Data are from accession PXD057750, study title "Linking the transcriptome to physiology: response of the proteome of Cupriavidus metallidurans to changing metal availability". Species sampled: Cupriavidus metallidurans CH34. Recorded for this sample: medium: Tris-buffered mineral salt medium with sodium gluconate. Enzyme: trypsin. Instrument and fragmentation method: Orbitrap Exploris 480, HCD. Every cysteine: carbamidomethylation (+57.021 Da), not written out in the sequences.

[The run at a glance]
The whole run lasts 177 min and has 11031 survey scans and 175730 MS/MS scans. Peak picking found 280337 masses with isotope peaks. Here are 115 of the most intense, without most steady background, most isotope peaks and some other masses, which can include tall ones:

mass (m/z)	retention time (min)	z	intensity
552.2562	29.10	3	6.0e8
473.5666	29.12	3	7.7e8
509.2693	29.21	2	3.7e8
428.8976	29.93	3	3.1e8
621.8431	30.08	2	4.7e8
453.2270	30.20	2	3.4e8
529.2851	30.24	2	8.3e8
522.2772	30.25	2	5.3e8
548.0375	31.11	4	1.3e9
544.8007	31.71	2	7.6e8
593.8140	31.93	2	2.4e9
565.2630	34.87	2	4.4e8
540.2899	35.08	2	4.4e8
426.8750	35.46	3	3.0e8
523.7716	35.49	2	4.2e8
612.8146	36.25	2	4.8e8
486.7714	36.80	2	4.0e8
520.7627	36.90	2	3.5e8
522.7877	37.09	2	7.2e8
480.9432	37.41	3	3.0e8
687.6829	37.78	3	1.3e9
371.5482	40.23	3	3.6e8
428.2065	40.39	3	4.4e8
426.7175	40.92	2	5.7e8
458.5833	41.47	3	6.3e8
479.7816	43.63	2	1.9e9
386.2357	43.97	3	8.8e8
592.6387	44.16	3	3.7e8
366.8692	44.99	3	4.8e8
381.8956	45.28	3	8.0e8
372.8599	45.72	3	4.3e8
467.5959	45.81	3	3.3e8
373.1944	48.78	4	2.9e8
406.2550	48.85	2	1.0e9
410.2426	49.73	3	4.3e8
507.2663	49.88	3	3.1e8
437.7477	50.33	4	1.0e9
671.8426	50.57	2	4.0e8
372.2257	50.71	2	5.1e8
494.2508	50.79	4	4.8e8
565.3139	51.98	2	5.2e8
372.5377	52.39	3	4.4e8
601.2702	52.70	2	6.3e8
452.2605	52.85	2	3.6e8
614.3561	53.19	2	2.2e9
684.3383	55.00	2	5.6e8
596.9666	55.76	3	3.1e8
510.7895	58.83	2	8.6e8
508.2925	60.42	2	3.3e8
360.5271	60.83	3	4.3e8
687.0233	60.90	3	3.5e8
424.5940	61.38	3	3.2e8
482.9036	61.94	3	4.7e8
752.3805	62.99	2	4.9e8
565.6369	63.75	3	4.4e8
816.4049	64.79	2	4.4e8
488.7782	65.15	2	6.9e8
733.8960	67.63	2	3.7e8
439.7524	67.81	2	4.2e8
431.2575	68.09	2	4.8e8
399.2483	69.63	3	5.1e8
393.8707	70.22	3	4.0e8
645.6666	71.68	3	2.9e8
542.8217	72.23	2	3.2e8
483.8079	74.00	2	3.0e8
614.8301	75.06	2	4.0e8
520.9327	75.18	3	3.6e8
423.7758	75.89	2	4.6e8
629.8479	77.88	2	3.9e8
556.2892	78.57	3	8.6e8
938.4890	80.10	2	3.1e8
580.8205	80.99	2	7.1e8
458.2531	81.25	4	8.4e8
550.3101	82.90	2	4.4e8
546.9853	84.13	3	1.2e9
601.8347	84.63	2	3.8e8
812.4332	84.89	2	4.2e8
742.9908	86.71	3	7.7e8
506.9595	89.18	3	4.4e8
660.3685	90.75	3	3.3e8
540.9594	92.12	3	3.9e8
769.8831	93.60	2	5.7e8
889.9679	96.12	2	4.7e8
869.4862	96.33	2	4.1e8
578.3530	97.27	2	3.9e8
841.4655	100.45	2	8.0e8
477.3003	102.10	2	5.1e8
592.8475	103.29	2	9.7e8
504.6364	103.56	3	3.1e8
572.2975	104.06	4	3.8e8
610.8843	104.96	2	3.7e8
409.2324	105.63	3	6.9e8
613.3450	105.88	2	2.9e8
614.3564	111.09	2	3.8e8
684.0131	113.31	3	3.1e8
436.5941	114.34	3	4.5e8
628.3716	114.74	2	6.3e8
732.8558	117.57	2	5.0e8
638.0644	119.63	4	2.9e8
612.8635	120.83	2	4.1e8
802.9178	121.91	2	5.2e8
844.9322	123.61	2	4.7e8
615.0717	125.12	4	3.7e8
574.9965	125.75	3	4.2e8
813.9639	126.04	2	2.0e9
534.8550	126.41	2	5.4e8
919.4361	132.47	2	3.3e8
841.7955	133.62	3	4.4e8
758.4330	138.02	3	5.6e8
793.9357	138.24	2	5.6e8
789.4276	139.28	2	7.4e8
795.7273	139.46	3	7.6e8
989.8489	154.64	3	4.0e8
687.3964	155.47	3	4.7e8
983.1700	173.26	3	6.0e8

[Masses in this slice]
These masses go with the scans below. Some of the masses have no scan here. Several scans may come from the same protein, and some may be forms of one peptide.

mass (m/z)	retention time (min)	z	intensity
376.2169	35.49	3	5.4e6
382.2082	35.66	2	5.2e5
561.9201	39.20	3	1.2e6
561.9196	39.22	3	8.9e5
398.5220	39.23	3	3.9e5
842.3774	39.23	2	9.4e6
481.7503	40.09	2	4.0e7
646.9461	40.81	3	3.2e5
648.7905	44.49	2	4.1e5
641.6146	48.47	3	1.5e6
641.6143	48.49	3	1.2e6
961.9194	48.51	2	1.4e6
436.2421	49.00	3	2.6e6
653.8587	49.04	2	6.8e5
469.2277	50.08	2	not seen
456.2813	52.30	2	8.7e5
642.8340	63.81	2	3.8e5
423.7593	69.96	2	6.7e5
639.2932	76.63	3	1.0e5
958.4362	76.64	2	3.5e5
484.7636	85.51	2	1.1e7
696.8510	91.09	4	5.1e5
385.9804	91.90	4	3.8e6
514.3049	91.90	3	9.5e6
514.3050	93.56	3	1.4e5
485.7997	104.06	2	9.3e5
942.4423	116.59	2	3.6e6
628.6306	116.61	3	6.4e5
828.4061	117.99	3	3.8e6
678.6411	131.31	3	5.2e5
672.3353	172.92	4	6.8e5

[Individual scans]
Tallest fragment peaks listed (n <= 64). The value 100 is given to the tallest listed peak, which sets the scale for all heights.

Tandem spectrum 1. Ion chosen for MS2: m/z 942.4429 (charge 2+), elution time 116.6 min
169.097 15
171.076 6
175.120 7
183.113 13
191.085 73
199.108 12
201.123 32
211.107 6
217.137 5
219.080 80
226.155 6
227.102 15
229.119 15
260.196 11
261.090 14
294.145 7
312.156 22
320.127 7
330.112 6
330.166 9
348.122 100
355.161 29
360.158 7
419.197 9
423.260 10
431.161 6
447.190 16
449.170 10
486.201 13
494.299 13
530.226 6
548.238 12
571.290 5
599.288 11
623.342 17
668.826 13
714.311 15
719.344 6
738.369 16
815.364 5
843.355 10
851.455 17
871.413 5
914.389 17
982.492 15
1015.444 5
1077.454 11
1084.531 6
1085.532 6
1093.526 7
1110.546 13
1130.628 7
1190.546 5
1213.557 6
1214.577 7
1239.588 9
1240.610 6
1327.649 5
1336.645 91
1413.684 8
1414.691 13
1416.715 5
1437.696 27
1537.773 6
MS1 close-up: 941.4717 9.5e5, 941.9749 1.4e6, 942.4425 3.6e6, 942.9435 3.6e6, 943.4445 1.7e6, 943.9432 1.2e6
Fragment annotation: 260.196 -> y2 +LK, 423.260 -> y3 +Y, 494.299 -> y4 +A, 623.342 -> y5 +E, 738.369 -> y6 +D, 851.455 -> y7 +L, 982.492 -> y8 +M, 1110.546 -> y9 +Q, 1239.588 -> y10 +E, 1336.645 -> y11 +P, 668.826 -> y11 2+, 1437.696 -> y12 +T, 719.344 -> y12 2+, 219.080 -> b2 +SM, 348.122 -> b3 +E, 447.190 -> b4 +V, 548.238 -> b5 +T, 1093.526 -> y9-NH3, 330.112 -> b3-H2O, 530.226 -> b5-H2O, 191.085 -> a2, 320.127 -> a3, 419.197 -> a4, 183.113 -> internal-VT-H2O, 199.108 -> internal-TP, 201.123 -> internal-VT, 211.107 -> internal-EV-H2O, 227.102 -> internal-PE, 229.119 -> internal-EV, 261.090 -> internal-ME, 312.156 -> internal-EVT-H2O, 330.166 -> internal-EVT, 355.161 -> internal-PEQ, 360.158 -> internal-MEV, 486.201 -> internal-PEQM, 599.288 -> internal-PEQML, 714.311 -> internal-PEQMLD
Proposed peptides: {"SMEVTPEQMLDEAYLK": "99%"}
Protein: Glutathione hydrolase proenzyme (ggt, Q1LQ68)

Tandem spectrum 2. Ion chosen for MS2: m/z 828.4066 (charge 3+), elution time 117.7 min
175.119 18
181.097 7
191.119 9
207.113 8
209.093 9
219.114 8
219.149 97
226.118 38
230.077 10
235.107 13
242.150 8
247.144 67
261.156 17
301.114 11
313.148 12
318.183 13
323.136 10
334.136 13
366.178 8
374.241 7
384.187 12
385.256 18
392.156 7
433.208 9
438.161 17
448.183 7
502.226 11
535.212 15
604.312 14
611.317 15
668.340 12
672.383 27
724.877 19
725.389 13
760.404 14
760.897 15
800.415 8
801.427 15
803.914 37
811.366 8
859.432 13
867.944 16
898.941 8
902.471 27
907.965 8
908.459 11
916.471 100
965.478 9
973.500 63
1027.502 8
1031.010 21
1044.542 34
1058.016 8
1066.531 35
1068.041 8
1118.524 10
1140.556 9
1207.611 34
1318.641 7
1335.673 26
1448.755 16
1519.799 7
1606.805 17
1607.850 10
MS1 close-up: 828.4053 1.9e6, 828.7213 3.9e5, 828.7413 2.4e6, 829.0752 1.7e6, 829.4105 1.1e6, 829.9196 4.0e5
Fragment annotation: nothing assigned
Proposed peptides: unknown

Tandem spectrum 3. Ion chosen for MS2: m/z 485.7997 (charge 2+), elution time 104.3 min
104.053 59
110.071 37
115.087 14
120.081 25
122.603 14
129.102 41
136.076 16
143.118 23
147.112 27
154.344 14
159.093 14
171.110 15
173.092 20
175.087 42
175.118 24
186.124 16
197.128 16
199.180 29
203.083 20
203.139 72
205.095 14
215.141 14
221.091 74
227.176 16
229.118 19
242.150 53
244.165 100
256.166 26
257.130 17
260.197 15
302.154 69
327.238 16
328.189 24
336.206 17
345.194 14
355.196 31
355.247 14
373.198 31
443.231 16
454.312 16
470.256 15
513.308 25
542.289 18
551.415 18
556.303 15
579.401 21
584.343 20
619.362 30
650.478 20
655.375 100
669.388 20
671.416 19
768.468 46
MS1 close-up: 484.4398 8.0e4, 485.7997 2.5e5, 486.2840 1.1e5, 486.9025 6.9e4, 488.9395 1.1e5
Fragment annotation: 203.139 -> y2 +LA, 186.124 -> b2 +GK, 513.308 -> b5 +DLV, 584.343 -> b6 +A, 655.375 -> b7 +A, 328.189 -> b7 2+, 768.468 -> b8 +L, 242.150 -> internal-VAA, 256.166 -> internal-AAL
Proposed peptides: {"GKDLVAALLA": "65%", "anything else": "35%"}
Protein: Transcriptional regulator, GntR-family (Rmet_3445, Q1LHQ9), if the peptide is right

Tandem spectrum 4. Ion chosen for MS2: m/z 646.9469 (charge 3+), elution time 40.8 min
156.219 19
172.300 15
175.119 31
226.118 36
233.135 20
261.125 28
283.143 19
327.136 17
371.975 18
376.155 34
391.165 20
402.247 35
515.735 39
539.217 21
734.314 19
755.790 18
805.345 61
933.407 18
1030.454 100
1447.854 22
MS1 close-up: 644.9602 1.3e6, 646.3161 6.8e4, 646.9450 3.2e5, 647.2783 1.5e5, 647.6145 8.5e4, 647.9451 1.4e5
Fragment annotation: 175.119 -> y1 +R, 734.314 -> y6, 805.345 -> y7 +A, 933.407 -> y8 +Q, 1030.454 -> y9 +P, 515.735 -> y9 2+, 261.125 -> b2 +M(ox)L, 376.155 -> b3 +D, 539.217 -> b4 +Y, 233.135 -> a2, 226.118 -> internal-QP
Proposed peptides: {"M(ox)LDYNQQPQAACCAPR": "99%"}
Protein: Glutathione hydrolase proenzyme (ggt, Q1LQ68)

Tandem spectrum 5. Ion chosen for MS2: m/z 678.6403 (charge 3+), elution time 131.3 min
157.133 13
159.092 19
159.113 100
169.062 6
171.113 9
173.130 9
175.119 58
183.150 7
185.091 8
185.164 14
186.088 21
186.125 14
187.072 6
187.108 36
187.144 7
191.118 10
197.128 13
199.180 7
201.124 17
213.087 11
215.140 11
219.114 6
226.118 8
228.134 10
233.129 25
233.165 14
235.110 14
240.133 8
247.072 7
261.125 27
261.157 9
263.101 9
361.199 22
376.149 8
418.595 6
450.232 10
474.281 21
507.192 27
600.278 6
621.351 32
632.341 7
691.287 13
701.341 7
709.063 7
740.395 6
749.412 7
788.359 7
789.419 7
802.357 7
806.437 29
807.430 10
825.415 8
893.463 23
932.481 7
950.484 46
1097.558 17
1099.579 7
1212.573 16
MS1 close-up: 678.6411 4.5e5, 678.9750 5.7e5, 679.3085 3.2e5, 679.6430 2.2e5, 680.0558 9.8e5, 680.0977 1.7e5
Fragment annotation: 175.119 -> y1 +R, 361.199 -> y2 +W, 474.281 -> y3 +I, 621.351 -> y4 +F, 749.412 -> y5 +Q, 806.437 -> y6 +G, 893.463 -> y7 +S, 950.484 -> y8 +G, 1097.558 -> y9 +F, 1212.573 -> y10 +D, 802.357 -> y13 2+ +PYM, 187.108 -> b2 +SV, 691.287 -> b6, 789.419 -> y6-NH3, 932.481 -> y8-H2O, 159.113 -> a2, 185.091 -> internal-DP-CO, 186.088 -> internal-GQ, 213.087 -> internal-DP, 233.129 -> internal-PY-CO, 233.165 -> internal-FI-CO, 235.110 -> internal-DF-CO, 247.072 -> internal-MD, 261.125 -> internal-PY, 261.157 -> internal-FI, 263.101 -> internal-DF, 376.149 -> internal-DPY, 507.192 -> internal-DPYM, 159.092 -> immonium W
Proposed peptides: {"SVEDPYMDFGSGQFIWR": "99%"}
Protein: Glutathione hydrolase proenzyme (ggt, Q1LQ68)

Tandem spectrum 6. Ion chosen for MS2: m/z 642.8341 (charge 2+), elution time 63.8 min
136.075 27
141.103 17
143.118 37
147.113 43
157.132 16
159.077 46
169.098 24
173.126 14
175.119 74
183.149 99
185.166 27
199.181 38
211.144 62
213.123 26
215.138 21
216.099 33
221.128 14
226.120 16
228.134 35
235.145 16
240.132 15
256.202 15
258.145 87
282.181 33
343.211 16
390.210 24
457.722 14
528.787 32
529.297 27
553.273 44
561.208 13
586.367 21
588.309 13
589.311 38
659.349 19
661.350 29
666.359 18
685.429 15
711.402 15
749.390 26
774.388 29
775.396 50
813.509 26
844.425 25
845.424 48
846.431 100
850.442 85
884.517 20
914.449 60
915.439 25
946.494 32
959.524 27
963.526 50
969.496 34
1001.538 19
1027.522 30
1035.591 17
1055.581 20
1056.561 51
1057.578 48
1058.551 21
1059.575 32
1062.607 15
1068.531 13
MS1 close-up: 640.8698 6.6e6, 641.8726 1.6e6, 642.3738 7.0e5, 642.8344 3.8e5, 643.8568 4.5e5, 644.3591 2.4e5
Fragment annotation: 175.119 -> y1 +R, 390.210 -> y3 +QS, 553.273 -> y4 +Y, 666.359 -> y5 +L, 914.449 -> y7 +TM(ox), 457.722 -> y7 2+, 1027.522 -> y8 +I, 159.077 -> b2 +SA, 258.145 -> b3 +V, 850.442 -> y7-CH4SO, 963.526 -> y8-CH4SO, 240.132 -> b3-H2O, 959.524 -> b9-CH4SO, 136.075 -> immonium Y
Proposed peptides: {"SAVITM(ox)LYQSR": "99%"}
Protein: Transcriptional regulator, GntR-family (Rmet_3445, Q1LHQ9)

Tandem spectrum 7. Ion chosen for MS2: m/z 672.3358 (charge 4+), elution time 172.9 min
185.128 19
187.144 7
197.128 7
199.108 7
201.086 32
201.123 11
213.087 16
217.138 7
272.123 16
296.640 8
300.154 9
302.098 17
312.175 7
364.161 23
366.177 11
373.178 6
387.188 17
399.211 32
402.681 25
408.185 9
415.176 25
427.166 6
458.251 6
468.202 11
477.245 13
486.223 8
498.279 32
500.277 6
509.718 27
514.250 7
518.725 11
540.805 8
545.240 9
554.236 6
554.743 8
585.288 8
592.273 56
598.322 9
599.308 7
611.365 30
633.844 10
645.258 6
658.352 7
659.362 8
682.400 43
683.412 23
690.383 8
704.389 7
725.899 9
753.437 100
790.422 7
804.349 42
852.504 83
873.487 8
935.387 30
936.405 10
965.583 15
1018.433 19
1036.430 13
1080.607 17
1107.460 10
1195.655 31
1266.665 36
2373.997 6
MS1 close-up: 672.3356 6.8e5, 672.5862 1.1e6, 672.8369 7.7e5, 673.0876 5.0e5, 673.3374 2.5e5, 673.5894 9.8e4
Fragment annotation: 312.175 -> y2 +HR, 399.211 -> y3 +S, 498.279 -> y4 +V, 611.365 -> y5 +I, 682.400 -> y6 +A, 753.437 -> y7 +A, 852.504 -> y8 +V, 965.583 -> y9 +I, 1080.607 -> y10 +D, 540.805 -> y10 2+, 1195.655 -> y11 +D, 598.322 -> y11 2+, 1266.665 -> y12 +A, 633.844 -> y12 2+, 690.383 -> y13 2+ +I, 725.899 -> y14 2+ +A, 790.422 -> y15 2+ +E, 364.161 -> b3 +PEH, 477.245 -> b4 +I, 592.273 -> b5 +D, 296.640 -> b5 2+, 804.349 -> b7 +PD, 402.681 -> b7 2+, 935.387 -> b8 +M, 468.202 -> b8 2+, 1036.430 -> b9 +T, 518.725 -> b9 2+, 1107.460 -> b10 +A, 554.236 -> b10 2+, 1018.433 -> b9-H2O, 509.718 -> b9-H2O 2+, 545.240 -> b10-H2O 2+, 199.108 -> a2, 185.128 -> internal-AI, 201.086 -> internal-AE, 213.087 -> internal-DP, 272.123 -> internal-AEA, 300.154 -> internal-IAD, 302.098 -> internal-ADD, 366.177 -> internal-HID, 645.258 -> internal-PDMTAE, 554.743 -> b10 2+ 13C
Proposed peptides: {"PEHIDPDMTAEAIADDIVAAIVSHR": "99%"}
Protein: Transcriptional regulator, GntR-family (Rmet_3445, Q1LHQ9)

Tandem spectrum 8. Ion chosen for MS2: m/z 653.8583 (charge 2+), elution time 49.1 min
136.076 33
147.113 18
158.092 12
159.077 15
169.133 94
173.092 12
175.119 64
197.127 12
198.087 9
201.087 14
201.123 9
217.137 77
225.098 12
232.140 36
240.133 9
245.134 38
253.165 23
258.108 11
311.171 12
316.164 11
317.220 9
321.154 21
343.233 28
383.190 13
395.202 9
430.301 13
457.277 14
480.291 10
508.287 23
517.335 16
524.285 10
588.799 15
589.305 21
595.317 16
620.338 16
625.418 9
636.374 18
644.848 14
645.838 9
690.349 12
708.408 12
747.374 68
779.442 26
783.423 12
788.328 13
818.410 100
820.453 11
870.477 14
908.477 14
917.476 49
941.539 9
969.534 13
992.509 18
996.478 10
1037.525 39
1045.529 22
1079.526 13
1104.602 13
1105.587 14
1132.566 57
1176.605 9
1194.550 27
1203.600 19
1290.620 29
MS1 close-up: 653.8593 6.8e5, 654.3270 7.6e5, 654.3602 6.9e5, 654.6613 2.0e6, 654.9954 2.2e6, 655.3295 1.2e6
Fragment annotation: 175.119 -> y1 +R, 524.285 -> y4 +SVY, 595.317 -> y5 +A, 708.408 -> y6 +L, 779.442 -> y7 +A, 908.477 -> y8 +E, 1037.525 -> y9 +E, 783.423 -> b7, 870.477 -> b8 +S, 969.534 -> b9 +V, 158.092 -> y1-NH3, 321.154 -> y2-NH3, 1176.605 -> y10-NH3, 588.799 -> y10-NH3 2+, 253.165 -> b2-NH3, 941.539 -> a9, 644.848 -> p-H2O 2+, 136.076 -> immonium Y, 589.305 -> y10-NH3 2+ 13C
Proposed peptides: {"LREEALASVYR": "99%"}
Protein: Transcriptional regulator, GntR-family (Rmet_3445, Q1LHQ9)

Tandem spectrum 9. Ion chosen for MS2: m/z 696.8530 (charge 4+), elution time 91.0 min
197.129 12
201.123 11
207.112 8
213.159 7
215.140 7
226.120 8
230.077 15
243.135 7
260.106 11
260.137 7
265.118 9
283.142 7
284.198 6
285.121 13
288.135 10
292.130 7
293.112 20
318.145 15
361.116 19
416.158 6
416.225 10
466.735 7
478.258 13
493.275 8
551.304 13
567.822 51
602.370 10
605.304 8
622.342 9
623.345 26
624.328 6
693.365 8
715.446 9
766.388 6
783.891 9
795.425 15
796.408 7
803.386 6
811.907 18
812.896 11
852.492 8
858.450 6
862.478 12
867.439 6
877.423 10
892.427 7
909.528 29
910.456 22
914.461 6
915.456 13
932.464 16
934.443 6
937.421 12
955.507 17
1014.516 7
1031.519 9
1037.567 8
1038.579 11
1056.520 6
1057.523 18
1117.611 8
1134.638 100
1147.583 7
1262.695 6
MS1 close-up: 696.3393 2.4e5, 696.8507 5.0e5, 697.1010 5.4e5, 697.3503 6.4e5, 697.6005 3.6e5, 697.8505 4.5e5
Fragment annotation: 602.370 -> y5, 715.446 -> y6 +L, 852.492 -> y7 +H, 909.528 -> y8 +G, 1037.567 -> y9 +Q, 1134.638 -> y10 +P, 567.822 -> y10 2+, 1262.695 -> y11 +Q, 811.907 -> y15 2+, 877.423 -> y16 2+ +M, 932.464 -> b9, 466.735 -> b9 2+, 1031.519 -> b10 +V, 1117.611 -> y10-NH3, 803.386 -> y15-NH3 2+, 493.275 -> b5-NH3, 914.461 -> b9-H2O, 1014.516 -> b10-NH3, 197.129 -> internal-PV, 201.123 -> internal-TV, 226.120 -> internal-QP, 230.077 -> internal-GGD, 260.106 -> internal-MQ, 283.142 -> internal-PQG, 288.135 -> internal-GVM, 292.130 -> internal-SFG, 318.145 -> internal-VMS, 361.116 -> internal-MGGD
Proposed peptides: {"QGKPVMSFGVMGGDMQPQGHLQTVVR": "90%"}
Protein: Glutathione hydrolase proenzyme (ggt, Q1LQ68)

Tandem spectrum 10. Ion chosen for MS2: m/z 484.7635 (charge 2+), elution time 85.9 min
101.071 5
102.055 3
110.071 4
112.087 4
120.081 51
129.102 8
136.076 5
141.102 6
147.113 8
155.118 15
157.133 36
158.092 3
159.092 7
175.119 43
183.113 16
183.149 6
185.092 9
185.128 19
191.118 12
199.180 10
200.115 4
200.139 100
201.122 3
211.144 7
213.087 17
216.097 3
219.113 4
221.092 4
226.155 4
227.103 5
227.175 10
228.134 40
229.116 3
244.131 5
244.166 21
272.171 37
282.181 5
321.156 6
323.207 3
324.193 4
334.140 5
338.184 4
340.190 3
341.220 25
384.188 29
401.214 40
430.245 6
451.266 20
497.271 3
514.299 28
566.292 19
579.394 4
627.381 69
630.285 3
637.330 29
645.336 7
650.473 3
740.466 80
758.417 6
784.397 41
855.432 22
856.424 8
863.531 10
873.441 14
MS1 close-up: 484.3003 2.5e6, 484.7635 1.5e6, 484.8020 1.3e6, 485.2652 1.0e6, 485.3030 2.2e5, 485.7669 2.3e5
Fragment annotation: 175.119 -> y1 +R, 338.184 -> y2 +Y, 451.266 -> y3 +L, 566.292 -> y4 +D, 637.330 -> y5 +A, 784.397 -> y6 +F, 855.432 -> y7 +A, 185.128 -> b2 +LA, 158.092 -> y1-NH3, 321.156 -> y2-NH3, 384.188 -> y6-NH3 2+, 157.133 -> a2, 334.140 -> internal-FAD, 112.087 -> immonium R-NH3, 120.081 -> immonium F, 136.076 -> immonium Y
Proposed peptides: {"LAFADLYR": "99%"}
Protein: Glutathione hydrolase proenzyme (ggt, Q1LQ68)
Likely co-fragmented peptide: NLLLIPER (2+, m/z 484.30): 228.134 -> b2, 341.220 -> b3, 401.214 -> y3, 514.299 -> y4, 627.381 -> y5, 740.466 -> y6

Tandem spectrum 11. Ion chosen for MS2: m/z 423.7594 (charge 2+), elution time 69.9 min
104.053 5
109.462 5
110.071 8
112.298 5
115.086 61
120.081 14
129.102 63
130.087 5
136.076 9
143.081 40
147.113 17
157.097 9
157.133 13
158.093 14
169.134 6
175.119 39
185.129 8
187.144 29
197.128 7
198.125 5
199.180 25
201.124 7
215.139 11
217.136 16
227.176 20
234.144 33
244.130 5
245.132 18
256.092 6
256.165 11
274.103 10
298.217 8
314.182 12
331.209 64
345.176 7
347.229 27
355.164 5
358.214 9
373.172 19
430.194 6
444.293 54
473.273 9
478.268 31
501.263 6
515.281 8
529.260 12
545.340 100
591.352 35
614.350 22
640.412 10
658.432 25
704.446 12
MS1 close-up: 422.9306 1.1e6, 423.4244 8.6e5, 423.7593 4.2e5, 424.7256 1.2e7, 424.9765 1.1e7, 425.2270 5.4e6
Fragment annotation: 147.113 -> y1 +K, 234.144 -> y2 +S, 347.229 -> y3 +L, 478.268 -> y4 +M, 591.352 -> y5 +L, 143.081 -> b2 +AA, 256.165 -> b3 +L, 129.102 -> y1-H2O, 130.087 -> y1-NH3, 115.086 -> a2, 358.214 -> internal-LLM, 104.053 -> immonium M
Proposed peptides: {"AALLMLSK": "99%"}
Protein: Transcriptional regulator, GntR-family (Rmet_3445, Q1LHQ9)

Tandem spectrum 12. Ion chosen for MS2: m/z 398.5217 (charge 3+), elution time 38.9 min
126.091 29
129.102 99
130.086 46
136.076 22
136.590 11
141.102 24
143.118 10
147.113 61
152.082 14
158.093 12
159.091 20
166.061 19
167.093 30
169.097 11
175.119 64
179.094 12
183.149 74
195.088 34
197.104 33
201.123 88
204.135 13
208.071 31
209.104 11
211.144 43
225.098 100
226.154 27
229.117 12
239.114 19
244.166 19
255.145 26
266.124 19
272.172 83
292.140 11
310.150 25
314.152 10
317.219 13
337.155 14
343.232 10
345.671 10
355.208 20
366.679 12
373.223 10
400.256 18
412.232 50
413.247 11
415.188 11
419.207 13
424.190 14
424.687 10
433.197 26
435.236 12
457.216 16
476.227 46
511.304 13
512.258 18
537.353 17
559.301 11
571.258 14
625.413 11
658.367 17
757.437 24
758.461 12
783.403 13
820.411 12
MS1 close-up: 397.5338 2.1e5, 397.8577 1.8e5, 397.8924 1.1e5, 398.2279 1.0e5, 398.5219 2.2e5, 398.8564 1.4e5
Fragment annotation: 175.119 -> y1 +R, 272.172 -> y2 +P, 136.590 -> y2 2+, 419.207 -> y3 +M(ox), 476.227 -> y4 +G, 310.150 -> b3 +ATH, 457.216 -> b4 +F, 571.258 -> b5 +N, 158.093 -> y1-NH3, 255.145 -> y2-NH3, 355.208 -> y3-CH4SO, 412.232 -> y4-CH4SO, 559.301 -> y5-CH4SO, 820.411 -> y7-CH4SO, 292.140 -> b3-H2O
Proposed peptides: {"ATHFNFGM(ox)PR": "99%"}
Protein: Glutathione hydrolase proenzyme (ggt, Q1LQ68)

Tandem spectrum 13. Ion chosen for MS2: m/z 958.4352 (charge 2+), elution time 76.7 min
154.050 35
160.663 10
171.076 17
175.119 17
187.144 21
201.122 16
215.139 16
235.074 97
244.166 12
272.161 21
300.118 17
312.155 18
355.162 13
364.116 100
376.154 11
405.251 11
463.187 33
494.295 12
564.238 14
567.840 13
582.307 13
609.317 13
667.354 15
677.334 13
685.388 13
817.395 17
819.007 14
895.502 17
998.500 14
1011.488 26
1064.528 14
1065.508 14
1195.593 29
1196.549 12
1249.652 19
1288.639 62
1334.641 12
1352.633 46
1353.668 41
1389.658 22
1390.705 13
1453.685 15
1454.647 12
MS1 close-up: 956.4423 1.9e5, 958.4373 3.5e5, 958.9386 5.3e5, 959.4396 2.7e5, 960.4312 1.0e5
Fragment annotation: 494.295 -> y4, 998.500 -> y8, 1352.633 -> y11 +PEQ, 1453.685 -> y12 +T, 235.074 -> b2 +SM(ox), 364.116 -> b3 +E, 463.187 -> b4 +V, 564.238 -> b5 +T, 405.251 -> y3-H2O, 1288.639 -> y11-CH4SO, 1334.641 -> y11-H2O, 171.076 -> b2-CH4SO, 300.118 -> b3-CH4SO, 355.162 -> internal-PEQ, 376.154 -> internal-M(ox)EV
Proposed peptides: {"SM(ox)EVTPEQM(ox)LDEAYLK": "90%"}
Protein: Glutathione hydrolase proenzyme (ggt, Q1LQ68)

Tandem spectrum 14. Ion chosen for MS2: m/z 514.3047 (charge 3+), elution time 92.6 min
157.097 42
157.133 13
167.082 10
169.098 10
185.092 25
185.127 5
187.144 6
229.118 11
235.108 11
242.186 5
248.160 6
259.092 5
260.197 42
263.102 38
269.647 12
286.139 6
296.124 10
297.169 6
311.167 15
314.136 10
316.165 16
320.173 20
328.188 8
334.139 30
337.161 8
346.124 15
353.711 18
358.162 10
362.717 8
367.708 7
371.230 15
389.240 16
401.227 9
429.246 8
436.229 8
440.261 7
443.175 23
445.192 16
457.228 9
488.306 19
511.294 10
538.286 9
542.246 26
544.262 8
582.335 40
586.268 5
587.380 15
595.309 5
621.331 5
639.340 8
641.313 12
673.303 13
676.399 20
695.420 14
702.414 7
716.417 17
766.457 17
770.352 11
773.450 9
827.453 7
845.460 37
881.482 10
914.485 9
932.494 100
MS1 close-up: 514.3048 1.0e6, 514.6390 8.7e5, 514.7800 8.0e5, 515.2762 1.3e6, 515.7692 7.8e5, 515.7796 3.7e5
Fragment annotation: 248.160 -> y2 +TK, 676.399 -> y6, 401.227 -> b3 +RPF, 538.286 -> b4 +H, 269.647 -> b4 2+, 639.340 -> b5 +T, 320.173 -> b5 2+, 621.331 -> b5-H2O, 311.167 -> b5-H2O 2+, 367.708 -> b6-H2O 2+
Proposed peptides: {"RPFHTIIPAFLTK": "90%"}
Protein: Glutathione hydrolase proenzyme (ggt, Q1LQ68)

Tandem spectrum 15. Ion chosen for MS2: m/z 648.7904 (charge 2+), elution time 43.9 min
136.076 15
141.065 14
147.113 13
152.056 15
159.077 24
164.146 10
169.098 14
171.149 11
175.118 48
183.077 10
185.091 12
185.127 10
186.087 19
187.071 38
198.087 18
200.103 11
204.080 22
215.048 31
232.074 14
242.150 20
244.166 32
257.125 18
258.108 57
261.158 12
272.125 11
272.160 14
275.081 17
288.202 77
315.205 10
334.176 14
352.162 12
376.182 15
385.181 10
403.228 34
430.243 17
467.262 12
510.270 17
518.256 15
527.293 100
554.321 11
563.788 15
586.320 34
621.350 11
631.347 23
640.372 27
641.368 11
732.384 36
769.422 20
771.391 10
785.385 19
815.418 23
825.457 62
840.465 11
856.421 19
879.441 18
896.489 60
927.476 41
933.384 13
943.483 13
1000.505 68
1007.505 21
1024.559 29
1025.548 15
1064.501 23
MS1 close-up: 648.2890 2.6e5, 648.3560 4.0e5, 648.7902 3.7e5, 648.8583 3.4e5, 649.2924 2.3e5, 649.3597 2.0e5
Fragment annotation: 175.118 -> y1 +R, 288.202 -> y2 +L, 403.228 -> y3 +D, 518.256 -> y4 +D, 732.384 -> y6 +TL, 1064.501 -> y10, 232.074 -> b2 +AC, 943.483 -> y9-CH4SO, 1000.505 -> y10-CH4SO, 204.080 -> a2, 186.087 -> internal-GGA, 275.081 -> internal-CGG
Proposed peptides: {"ACGGAM(ox)TLDDLR selected as M+1": "99%"}
Protein: Glutathione hydrolase proenzyme (ggt, Q1LQ68)

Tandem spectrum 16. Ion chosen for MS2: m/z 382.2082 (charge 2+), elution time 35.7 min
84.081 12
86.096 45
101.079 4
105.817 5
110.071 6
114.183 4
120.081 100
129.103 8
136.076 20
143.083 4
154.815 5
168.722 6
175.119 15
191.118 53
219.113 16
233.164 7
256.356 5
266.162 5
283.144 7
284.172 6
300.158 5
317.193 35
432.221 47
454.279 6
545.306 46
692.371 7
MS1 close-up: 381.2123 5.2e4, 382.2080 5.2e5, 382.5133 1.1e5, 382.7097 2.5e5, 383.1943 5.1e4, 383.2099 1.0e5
Fragment annotation: 175.119 -> y1 +R, 317.193 -> y3 +AA, 432.221 -> y4 +D, 545.306 -> y5 +I, 692.371 -> y6 +F, 219.113 -> b2 +AF, 191.118 -> a2, 143.083 -> internal-AA, 86.096 -> immonium L/I, 120.081 -> immonium F
Proposed peptides: {"AFIDAAR": "90%"}
Protein: Transcriptional regulator, GntR-family (Rmet_3445, Q1LHQ9)

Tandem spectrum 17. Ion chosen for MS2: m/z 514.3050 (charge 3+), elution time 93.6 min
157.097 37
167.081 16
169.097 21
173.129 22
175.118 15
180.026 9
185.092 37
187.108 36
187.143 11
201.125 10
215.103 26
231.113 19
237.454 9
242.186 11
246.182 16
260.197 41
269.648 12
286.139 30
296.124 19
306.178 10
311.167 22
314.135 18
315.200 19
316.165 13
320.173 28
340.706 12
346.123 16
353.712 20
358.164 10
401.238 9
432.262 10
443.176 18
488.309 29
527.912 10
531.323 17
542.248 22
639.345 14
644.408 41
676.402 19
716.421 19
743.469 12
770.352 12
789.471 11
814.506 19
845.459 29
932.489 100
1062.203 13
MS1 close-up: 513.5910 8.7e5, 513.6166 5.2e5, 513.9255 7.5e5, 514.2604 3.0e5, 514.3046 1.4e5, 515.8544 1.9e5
Same precursor as scan 14. The peaks in common include that scan's b4 2+, b5, b5 2+ and y6.
Fragment annotation: 676.402 -> y6, 789.471 -> y7 +I, 269.648 -> b4 2+, 639.345 -> b5 +T, 320.173 -> b5 2+, 311.167 -> b5-H2O 2+
Proposed peptides: {"RPFHTIIPAFLTK": "90%"}
Protein: Glutathione hydrolase proenzyme (ggt, Q1LQ68)

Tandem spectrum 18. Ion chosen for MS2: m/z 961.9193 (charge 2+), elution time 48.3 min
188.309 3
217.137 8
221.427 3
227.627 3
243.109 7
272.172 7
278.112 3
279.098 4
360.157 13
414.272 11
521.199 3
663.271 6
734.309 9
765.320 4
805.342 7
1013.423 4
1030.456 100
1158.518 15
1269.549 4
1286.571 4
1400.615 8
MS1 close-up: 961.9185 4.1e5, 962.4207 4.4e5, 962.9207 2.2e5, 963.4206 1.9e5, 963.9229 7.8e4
Compared with scan 4, the neutral mass is about 15.99 Da lighter. Recurring here: that scan's y6, y7 and y9. Shifted by that mass: scan 4's b3 to 360.157.
Fragment annotation: 272.172 -> y2 +PR, 663.271 -> y5 +CCA, 734.309 -> y6 +A, 805.342 -> y7 +A, 1030.456 -> y9 +PQ, 1158.518 -> y10 +Q, 1286.571 -> y11 +Q, 1400.615 -> y12 +N, 360.157 -> b3 +MLD, 765.320 -> b6 +YNQ, 1013.423 -> y9-NH3, 1269.549 -> y11-NH3, 217.137 -> a2, 243.109 -> internal-NQ, 278.112 -> internal-YN, 279.098 -> internal-DY, 521.199 -> internal-DYNQ
Proposed peptides: {"MLDYNQQPQAACCAPR": "99%"}
Protein: Glutathione hydrolase proenzyme (ggt, Q1LQ68)

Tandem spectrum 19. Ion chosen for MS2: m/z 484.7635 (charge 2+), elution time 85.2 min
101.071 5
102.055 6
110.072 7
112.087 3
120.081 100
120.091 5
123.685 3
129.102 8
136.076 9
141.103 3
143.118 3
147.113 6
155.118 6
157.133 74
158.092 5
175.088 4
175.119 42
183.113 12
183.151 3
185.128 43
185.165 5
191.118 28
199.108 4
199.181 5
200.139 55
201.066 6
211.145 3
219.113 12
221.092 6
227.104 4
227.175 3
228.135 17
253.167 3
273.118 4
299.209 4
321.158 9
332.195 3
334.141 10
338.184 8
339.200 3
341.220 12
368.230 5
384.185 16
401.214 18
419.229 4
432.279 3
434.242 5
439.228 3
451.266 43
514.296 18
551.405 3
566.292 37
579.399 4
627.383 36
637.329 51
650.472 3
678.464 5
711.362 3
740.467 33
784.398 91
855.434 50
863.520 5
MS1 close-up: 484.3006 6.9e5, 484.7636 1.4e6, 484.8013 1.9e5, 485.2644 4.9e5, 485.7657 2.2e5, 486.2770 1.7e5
The same precursor as scan 10. Shared peaks include that scan's b2, y1, y2, y3, y4, y5, y6 and y7.
Fragment annotation: 175.119 -> y1 +R, 338.184 -> y2 +Y, 451.266 -> y3 +L, 566.292 -> y4 +D, 637.329 -> y5 +A, 784.398 -> y6 +F, 855.434 -> y7 +A, 185.128 -> b2 +LA, 332.195 -> b3 +F, 158.092 -> y1-NH3, 321.158 -> y2-NH3, 434.242 -> y3-NH3, 384.185 -> y6-NH3 2+, 157.133 -> a2, 191.118 -> internal-AF-CO, 219.113 -> internal-AF, 334.141 -> internal-FAD, 112.087 -> immonium R-NH3, 120.081 -> immonium F, 136.076 -> immonium Y
Proposed peptides: {"LAFADLYR": "99%"}
Protein: Glutathione hydrolase proenzyme (ggt, Q1LQ68)

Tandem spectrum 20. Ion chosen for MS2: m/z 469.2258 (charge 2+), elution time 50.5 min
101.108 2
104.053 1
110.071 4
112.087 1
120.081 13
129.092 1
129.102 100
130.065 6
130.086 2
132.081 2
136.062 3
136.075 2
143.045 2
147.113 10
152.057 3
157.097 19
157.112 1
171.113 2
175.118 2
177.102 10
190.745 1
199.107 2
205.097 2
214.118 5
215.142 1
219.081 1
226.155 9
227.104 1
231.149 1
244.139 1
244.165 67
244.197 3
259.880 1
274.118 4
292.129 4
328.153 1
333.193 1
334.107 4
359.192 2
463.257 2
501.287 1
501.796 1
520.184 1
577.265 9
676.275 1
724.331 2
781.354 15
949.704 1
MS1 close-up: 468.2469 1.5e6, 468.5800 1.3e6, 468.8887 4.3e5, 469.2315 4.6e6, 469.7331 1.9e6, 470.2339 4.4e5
Fragment annotation: 147.113 -> y1 +K, 244.165 -> y2 +P, 359.192 -> y3 +D, 577.265 -> y5 +SM, 724.331 -> y6 +F, 781.354 -> y7 +G, 157.097 -> b2 +GV, 214.118 -> b3 +G, 130.086 -> y1-NH3, 226.155 -> y2-H2O, 676.275 -> b7-H2O, 129.102 -> a2, 177.102 -> internal-GF-CO, 205.097 -> internal-GF, 219.081 -> internal-SM, 274.118 -> internal-GFS-H2O, 292.129 -> internal-GFS, 334.107 -> internal-SMD, 101.108 -> immonium K, 104.053 -> immonium M, 120.081 -> immonium F
Proposed peptides: {"GVGFSMDPK": "99%"}
Protein: Glutathione hydrolase proenzyme (ggt, Q1LQ68)

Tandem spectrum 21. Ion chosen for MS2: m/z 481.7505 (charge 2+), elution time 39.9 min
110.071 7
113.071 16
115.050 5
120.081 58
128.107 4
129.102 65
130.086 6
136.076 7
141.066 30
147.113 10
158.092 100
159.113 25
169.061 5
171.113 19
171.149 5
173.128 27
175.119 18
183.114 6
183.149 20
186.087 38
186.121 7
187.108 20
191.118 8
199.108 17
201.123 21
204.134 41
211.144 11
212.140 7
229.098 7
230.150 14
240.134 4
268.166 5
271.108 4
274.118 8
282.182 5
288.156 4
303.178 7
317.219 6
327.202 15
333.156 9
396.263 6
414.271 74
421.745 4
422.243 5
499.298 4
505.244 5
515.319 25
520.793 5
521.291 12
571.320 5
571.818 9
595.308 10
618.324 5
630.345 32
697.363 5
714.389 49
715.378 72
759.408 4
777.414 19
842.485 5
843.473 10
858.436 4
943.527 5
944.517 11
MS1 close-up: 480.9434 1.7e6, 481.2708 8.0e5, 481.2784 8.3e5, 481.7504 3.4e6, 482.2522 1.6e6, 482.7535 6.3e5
Fragment annotation: nothing assigned
Proposed peptides: not identified

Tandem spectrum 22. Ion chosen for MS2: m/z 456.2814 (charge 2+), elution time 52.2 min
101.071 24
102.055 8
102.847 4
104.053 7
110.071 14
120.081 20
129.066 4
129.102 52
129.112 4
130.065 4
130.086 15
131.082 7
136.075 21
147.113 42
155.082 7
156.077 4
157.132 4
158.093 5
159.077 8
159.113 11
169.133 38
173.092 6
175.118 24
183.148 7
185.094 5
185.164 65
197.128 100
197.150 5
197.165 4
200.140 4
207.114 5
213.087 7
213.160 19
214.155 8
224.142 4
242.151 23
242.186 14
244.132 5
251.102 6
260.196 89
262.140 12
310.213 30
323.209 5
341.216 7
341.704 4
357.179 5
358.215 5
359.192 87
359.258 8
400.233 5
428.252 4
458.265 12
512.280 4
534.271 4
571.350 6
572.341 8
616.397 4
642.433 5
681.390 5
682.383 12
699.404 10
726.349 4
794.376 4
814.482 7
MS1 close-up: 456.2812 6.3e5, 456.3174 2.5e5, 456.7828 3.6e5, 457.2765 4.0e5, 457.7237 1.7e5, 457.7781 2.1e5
Fragment annotation: 147.113 -> y1 +K, 262.140 -> y2 +D, 359.192 -> y3 +P, 458.265 -> y4 +V, 571.350 -> y5 +I, 699.404 -> y6 +Q, 213.160 -> b2 +VI, 341.216 -> b3 +Q, 129.102 -> y1-H2O, 130.086 -> y1-NH3, 244.132 -> y2-H2O, 681.390 -> y6-H2O, 682.383 -> y6-NH3, 323.209 -> b3-H2O, 185.164 -> a2, 310.213 -> internal-IVP, 101.071 -> immonium Q
Proposed peptides: {"VIQIVPDK": "99%"}
Protein: Transcriptional regulator, GntR-family (Rmet_3445, Q1LHQ9)

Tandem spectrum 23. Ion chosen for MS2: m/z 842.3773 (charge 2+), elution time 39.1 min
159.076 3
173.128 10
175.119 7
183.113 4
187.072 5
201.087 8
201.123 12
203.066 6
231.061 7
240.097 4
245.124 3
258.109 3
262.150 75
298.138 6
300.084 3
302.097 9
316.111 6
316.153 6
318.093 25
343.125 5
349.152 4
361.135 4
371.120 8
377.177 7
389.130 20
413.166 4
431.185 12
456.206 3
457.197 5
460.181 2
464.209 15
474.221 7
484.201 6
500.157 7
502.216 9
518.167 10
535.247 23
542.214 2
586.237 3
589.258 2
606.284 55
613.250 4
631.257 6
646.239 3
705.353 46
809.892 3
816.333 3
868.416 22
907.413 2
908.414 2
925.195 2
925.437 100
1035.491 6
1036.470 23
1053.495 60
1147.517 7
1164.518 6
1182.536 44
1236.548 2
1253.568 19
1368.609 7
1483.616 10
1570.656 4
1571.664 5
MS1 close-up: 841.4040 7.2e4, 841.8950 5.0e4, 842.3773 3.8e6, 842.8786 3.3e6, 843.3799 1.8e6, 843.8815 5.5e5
Fragment annotation: 175.119 -> y1 +R, 262.150 -> y2 +S, 377.177 -> y3 +D, 464.209 -> y4 +S, 535.247 -> y5 +A, 606.284 -> y6 +A, 705.353 -> y7 +V, 868.416 -> y8 +Y, 925.437 -> y9 +G, 1053.495 -> y10 +Q, 1182.536 -> y11 +E, 1253.568 -> y12 +A, 1368.609 -> y13 +D, 1483.616 -> y14 +D, 1570.656 -> y15 +S, 201.123 -> b2 +LS, 316.153 -> b3 +D, 502.216 -> b5 +DA, 631.257 -> b6 +E, 816.333 -> b8 +QG, 245.124 -> y2-NH3, 589.258 -> y6-NH3, 908.414 -> y9-NH3, 1035.491 -> y10-H2O, 1036.470 -> y10-NH3, 1164.518 -> y11-H2O, 1236.548 -> y12-NH3, 183.113 -> b2-H2O, 298.138 -> b3-H2O, 413.166 -> b4-H2O, 484.201 -> b5-H2O, 613.250 -> b6-H2O, 173.128 -> a2, 474.221 -> a5, 159.076 -> internal-AS, 187.072 -> internal-DA, 201.087 -> internal-AE, 203.066 -> internal-SD, 231.061 -> internal-DD, 240.097 -> internal-EQ-H2O, 258.109 -> internal-EQ, 300.084 -> internal-SDD-H2O, 302.097 -> internal-DDA, 318.093 -> internal-SDD, 349.152 -> internal-QGY, 361.135 -> internal-ASDS, 389.130 -> internal-SDDA, 1571.664 -> y15 13C
Proposed peptides: {"LSDDAEQGYVAASDSR": "99%"}
Protein: Glutathione hydrolase proenzyme (ggt, Q1LQ68)

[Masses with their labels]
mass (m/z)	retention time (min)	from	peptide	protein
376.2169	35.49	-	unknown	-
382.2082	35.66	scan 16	AFIDAAR	Transcriptional regulator, GntR-family (Q1LHQ9)
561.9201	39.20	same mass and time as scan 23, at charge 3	LSDDAEQGYVAASDSR	ggt
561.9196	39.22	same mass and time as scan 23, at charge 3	LSDDAEQGYVAASDSR	ggt
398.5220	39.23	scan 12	ATHFNFGM(ox)PR	ggt
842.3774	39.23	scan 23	LSDDAEQGYVAASDSR	ggt
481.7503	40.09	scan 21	unknown	-
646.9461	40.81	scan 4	M(ox)LDYNQQPQAACCAPR	ggt
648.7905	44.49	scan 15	ACGGAM(ox)TLDDLR selected as M+1	ggt
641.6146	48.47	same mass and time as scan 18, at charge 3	MLDYNQQPQAACCAPR	ggt
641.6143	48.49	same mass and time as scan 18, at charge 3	MLDYNQQPQAACCAPR	ggt
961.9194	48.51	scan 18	MLDYNQQPQAACCAPR	ggt
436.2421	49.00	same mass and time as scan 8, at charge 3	LREEALASVYR	Transcriptional regulator, GntR-family (Q1LHQ9)
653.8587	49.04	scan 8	LREEALASVYR	Transcriptional regulator, GntR-family (Q1LHQ9)
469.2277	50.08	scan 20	GVGFSMDPK	ggt
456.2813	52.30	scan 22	VIQIVPDK	Transcriptional regulator, GntR-family (Q1LHQ9)
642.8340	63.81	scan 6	SAVITM(ox)LYQSR	Transcriptional regulator, GntR-family (Q1LHQ9)
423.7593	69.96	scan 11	AALLMLSK	Transcriptional regulator, GntR-family (Q1LHQ9)
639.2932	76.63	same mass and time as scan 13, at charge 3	SM(ox)EVTPEQM(ox)LDEAYLK	ggt
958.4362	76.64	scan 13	SM(ox)EVTPEQM(ox)LDEAYLK	ggt
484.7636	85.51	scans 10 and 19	LAFADLYR	ggt
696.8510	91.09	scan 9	QGKPVMSFGVMGGDMQPQGHLQTVVR	ggt
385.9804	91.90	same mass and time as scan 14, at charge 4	RPFHTIIPAFLTK	ggt
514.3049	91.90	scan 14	RPFHTIIPAFLTK	ggt
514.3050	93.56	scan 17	RPFHTIIPAFLTK	ggt
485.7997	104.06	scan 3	GKDLVAALLA (uncertain)	Transcriptional regulator, GntR-family (Q1LHQ9), if the peptide is right
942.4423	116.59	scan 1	SMEVTPEQMLDEAYLK	ggt
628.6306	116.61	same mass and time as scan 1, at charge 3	SMEVTPEQMLDEAYLK	ggt
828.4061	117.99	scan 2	unknown	-
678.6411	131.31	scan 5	SVEDPYMDFGSGQFIWR	ggt
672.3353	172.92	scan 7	PEHIDPDMTAEAIADDIVAAIVSHR	Transcriptional regulator, GntR-family (Q1LHQ9)

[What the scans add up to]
- Scans 1, 4, 5, 9, 10, 12, 13, 14, 15, 17, 18, 19, 20 and 23: 10 peptides of Glutathione hydrolase proenzyme (ggt, Q1LQ68). These scans cover residues 230-241, 304-311, 318-333, 344-353, 397-405, 415-469 and 501-533 of its 541 residues.
- Scans 6, 7, 8, 11, 16 and 22: 6 peptides of Transcriptional regulator, GntR-family (Rmet_3445, Q1LHQ9). These scans cover residues 2-26, 33-43, 51-58, 61-68, 160-170 and 182-188 of its 230 residues. Scan 3 may belong here too.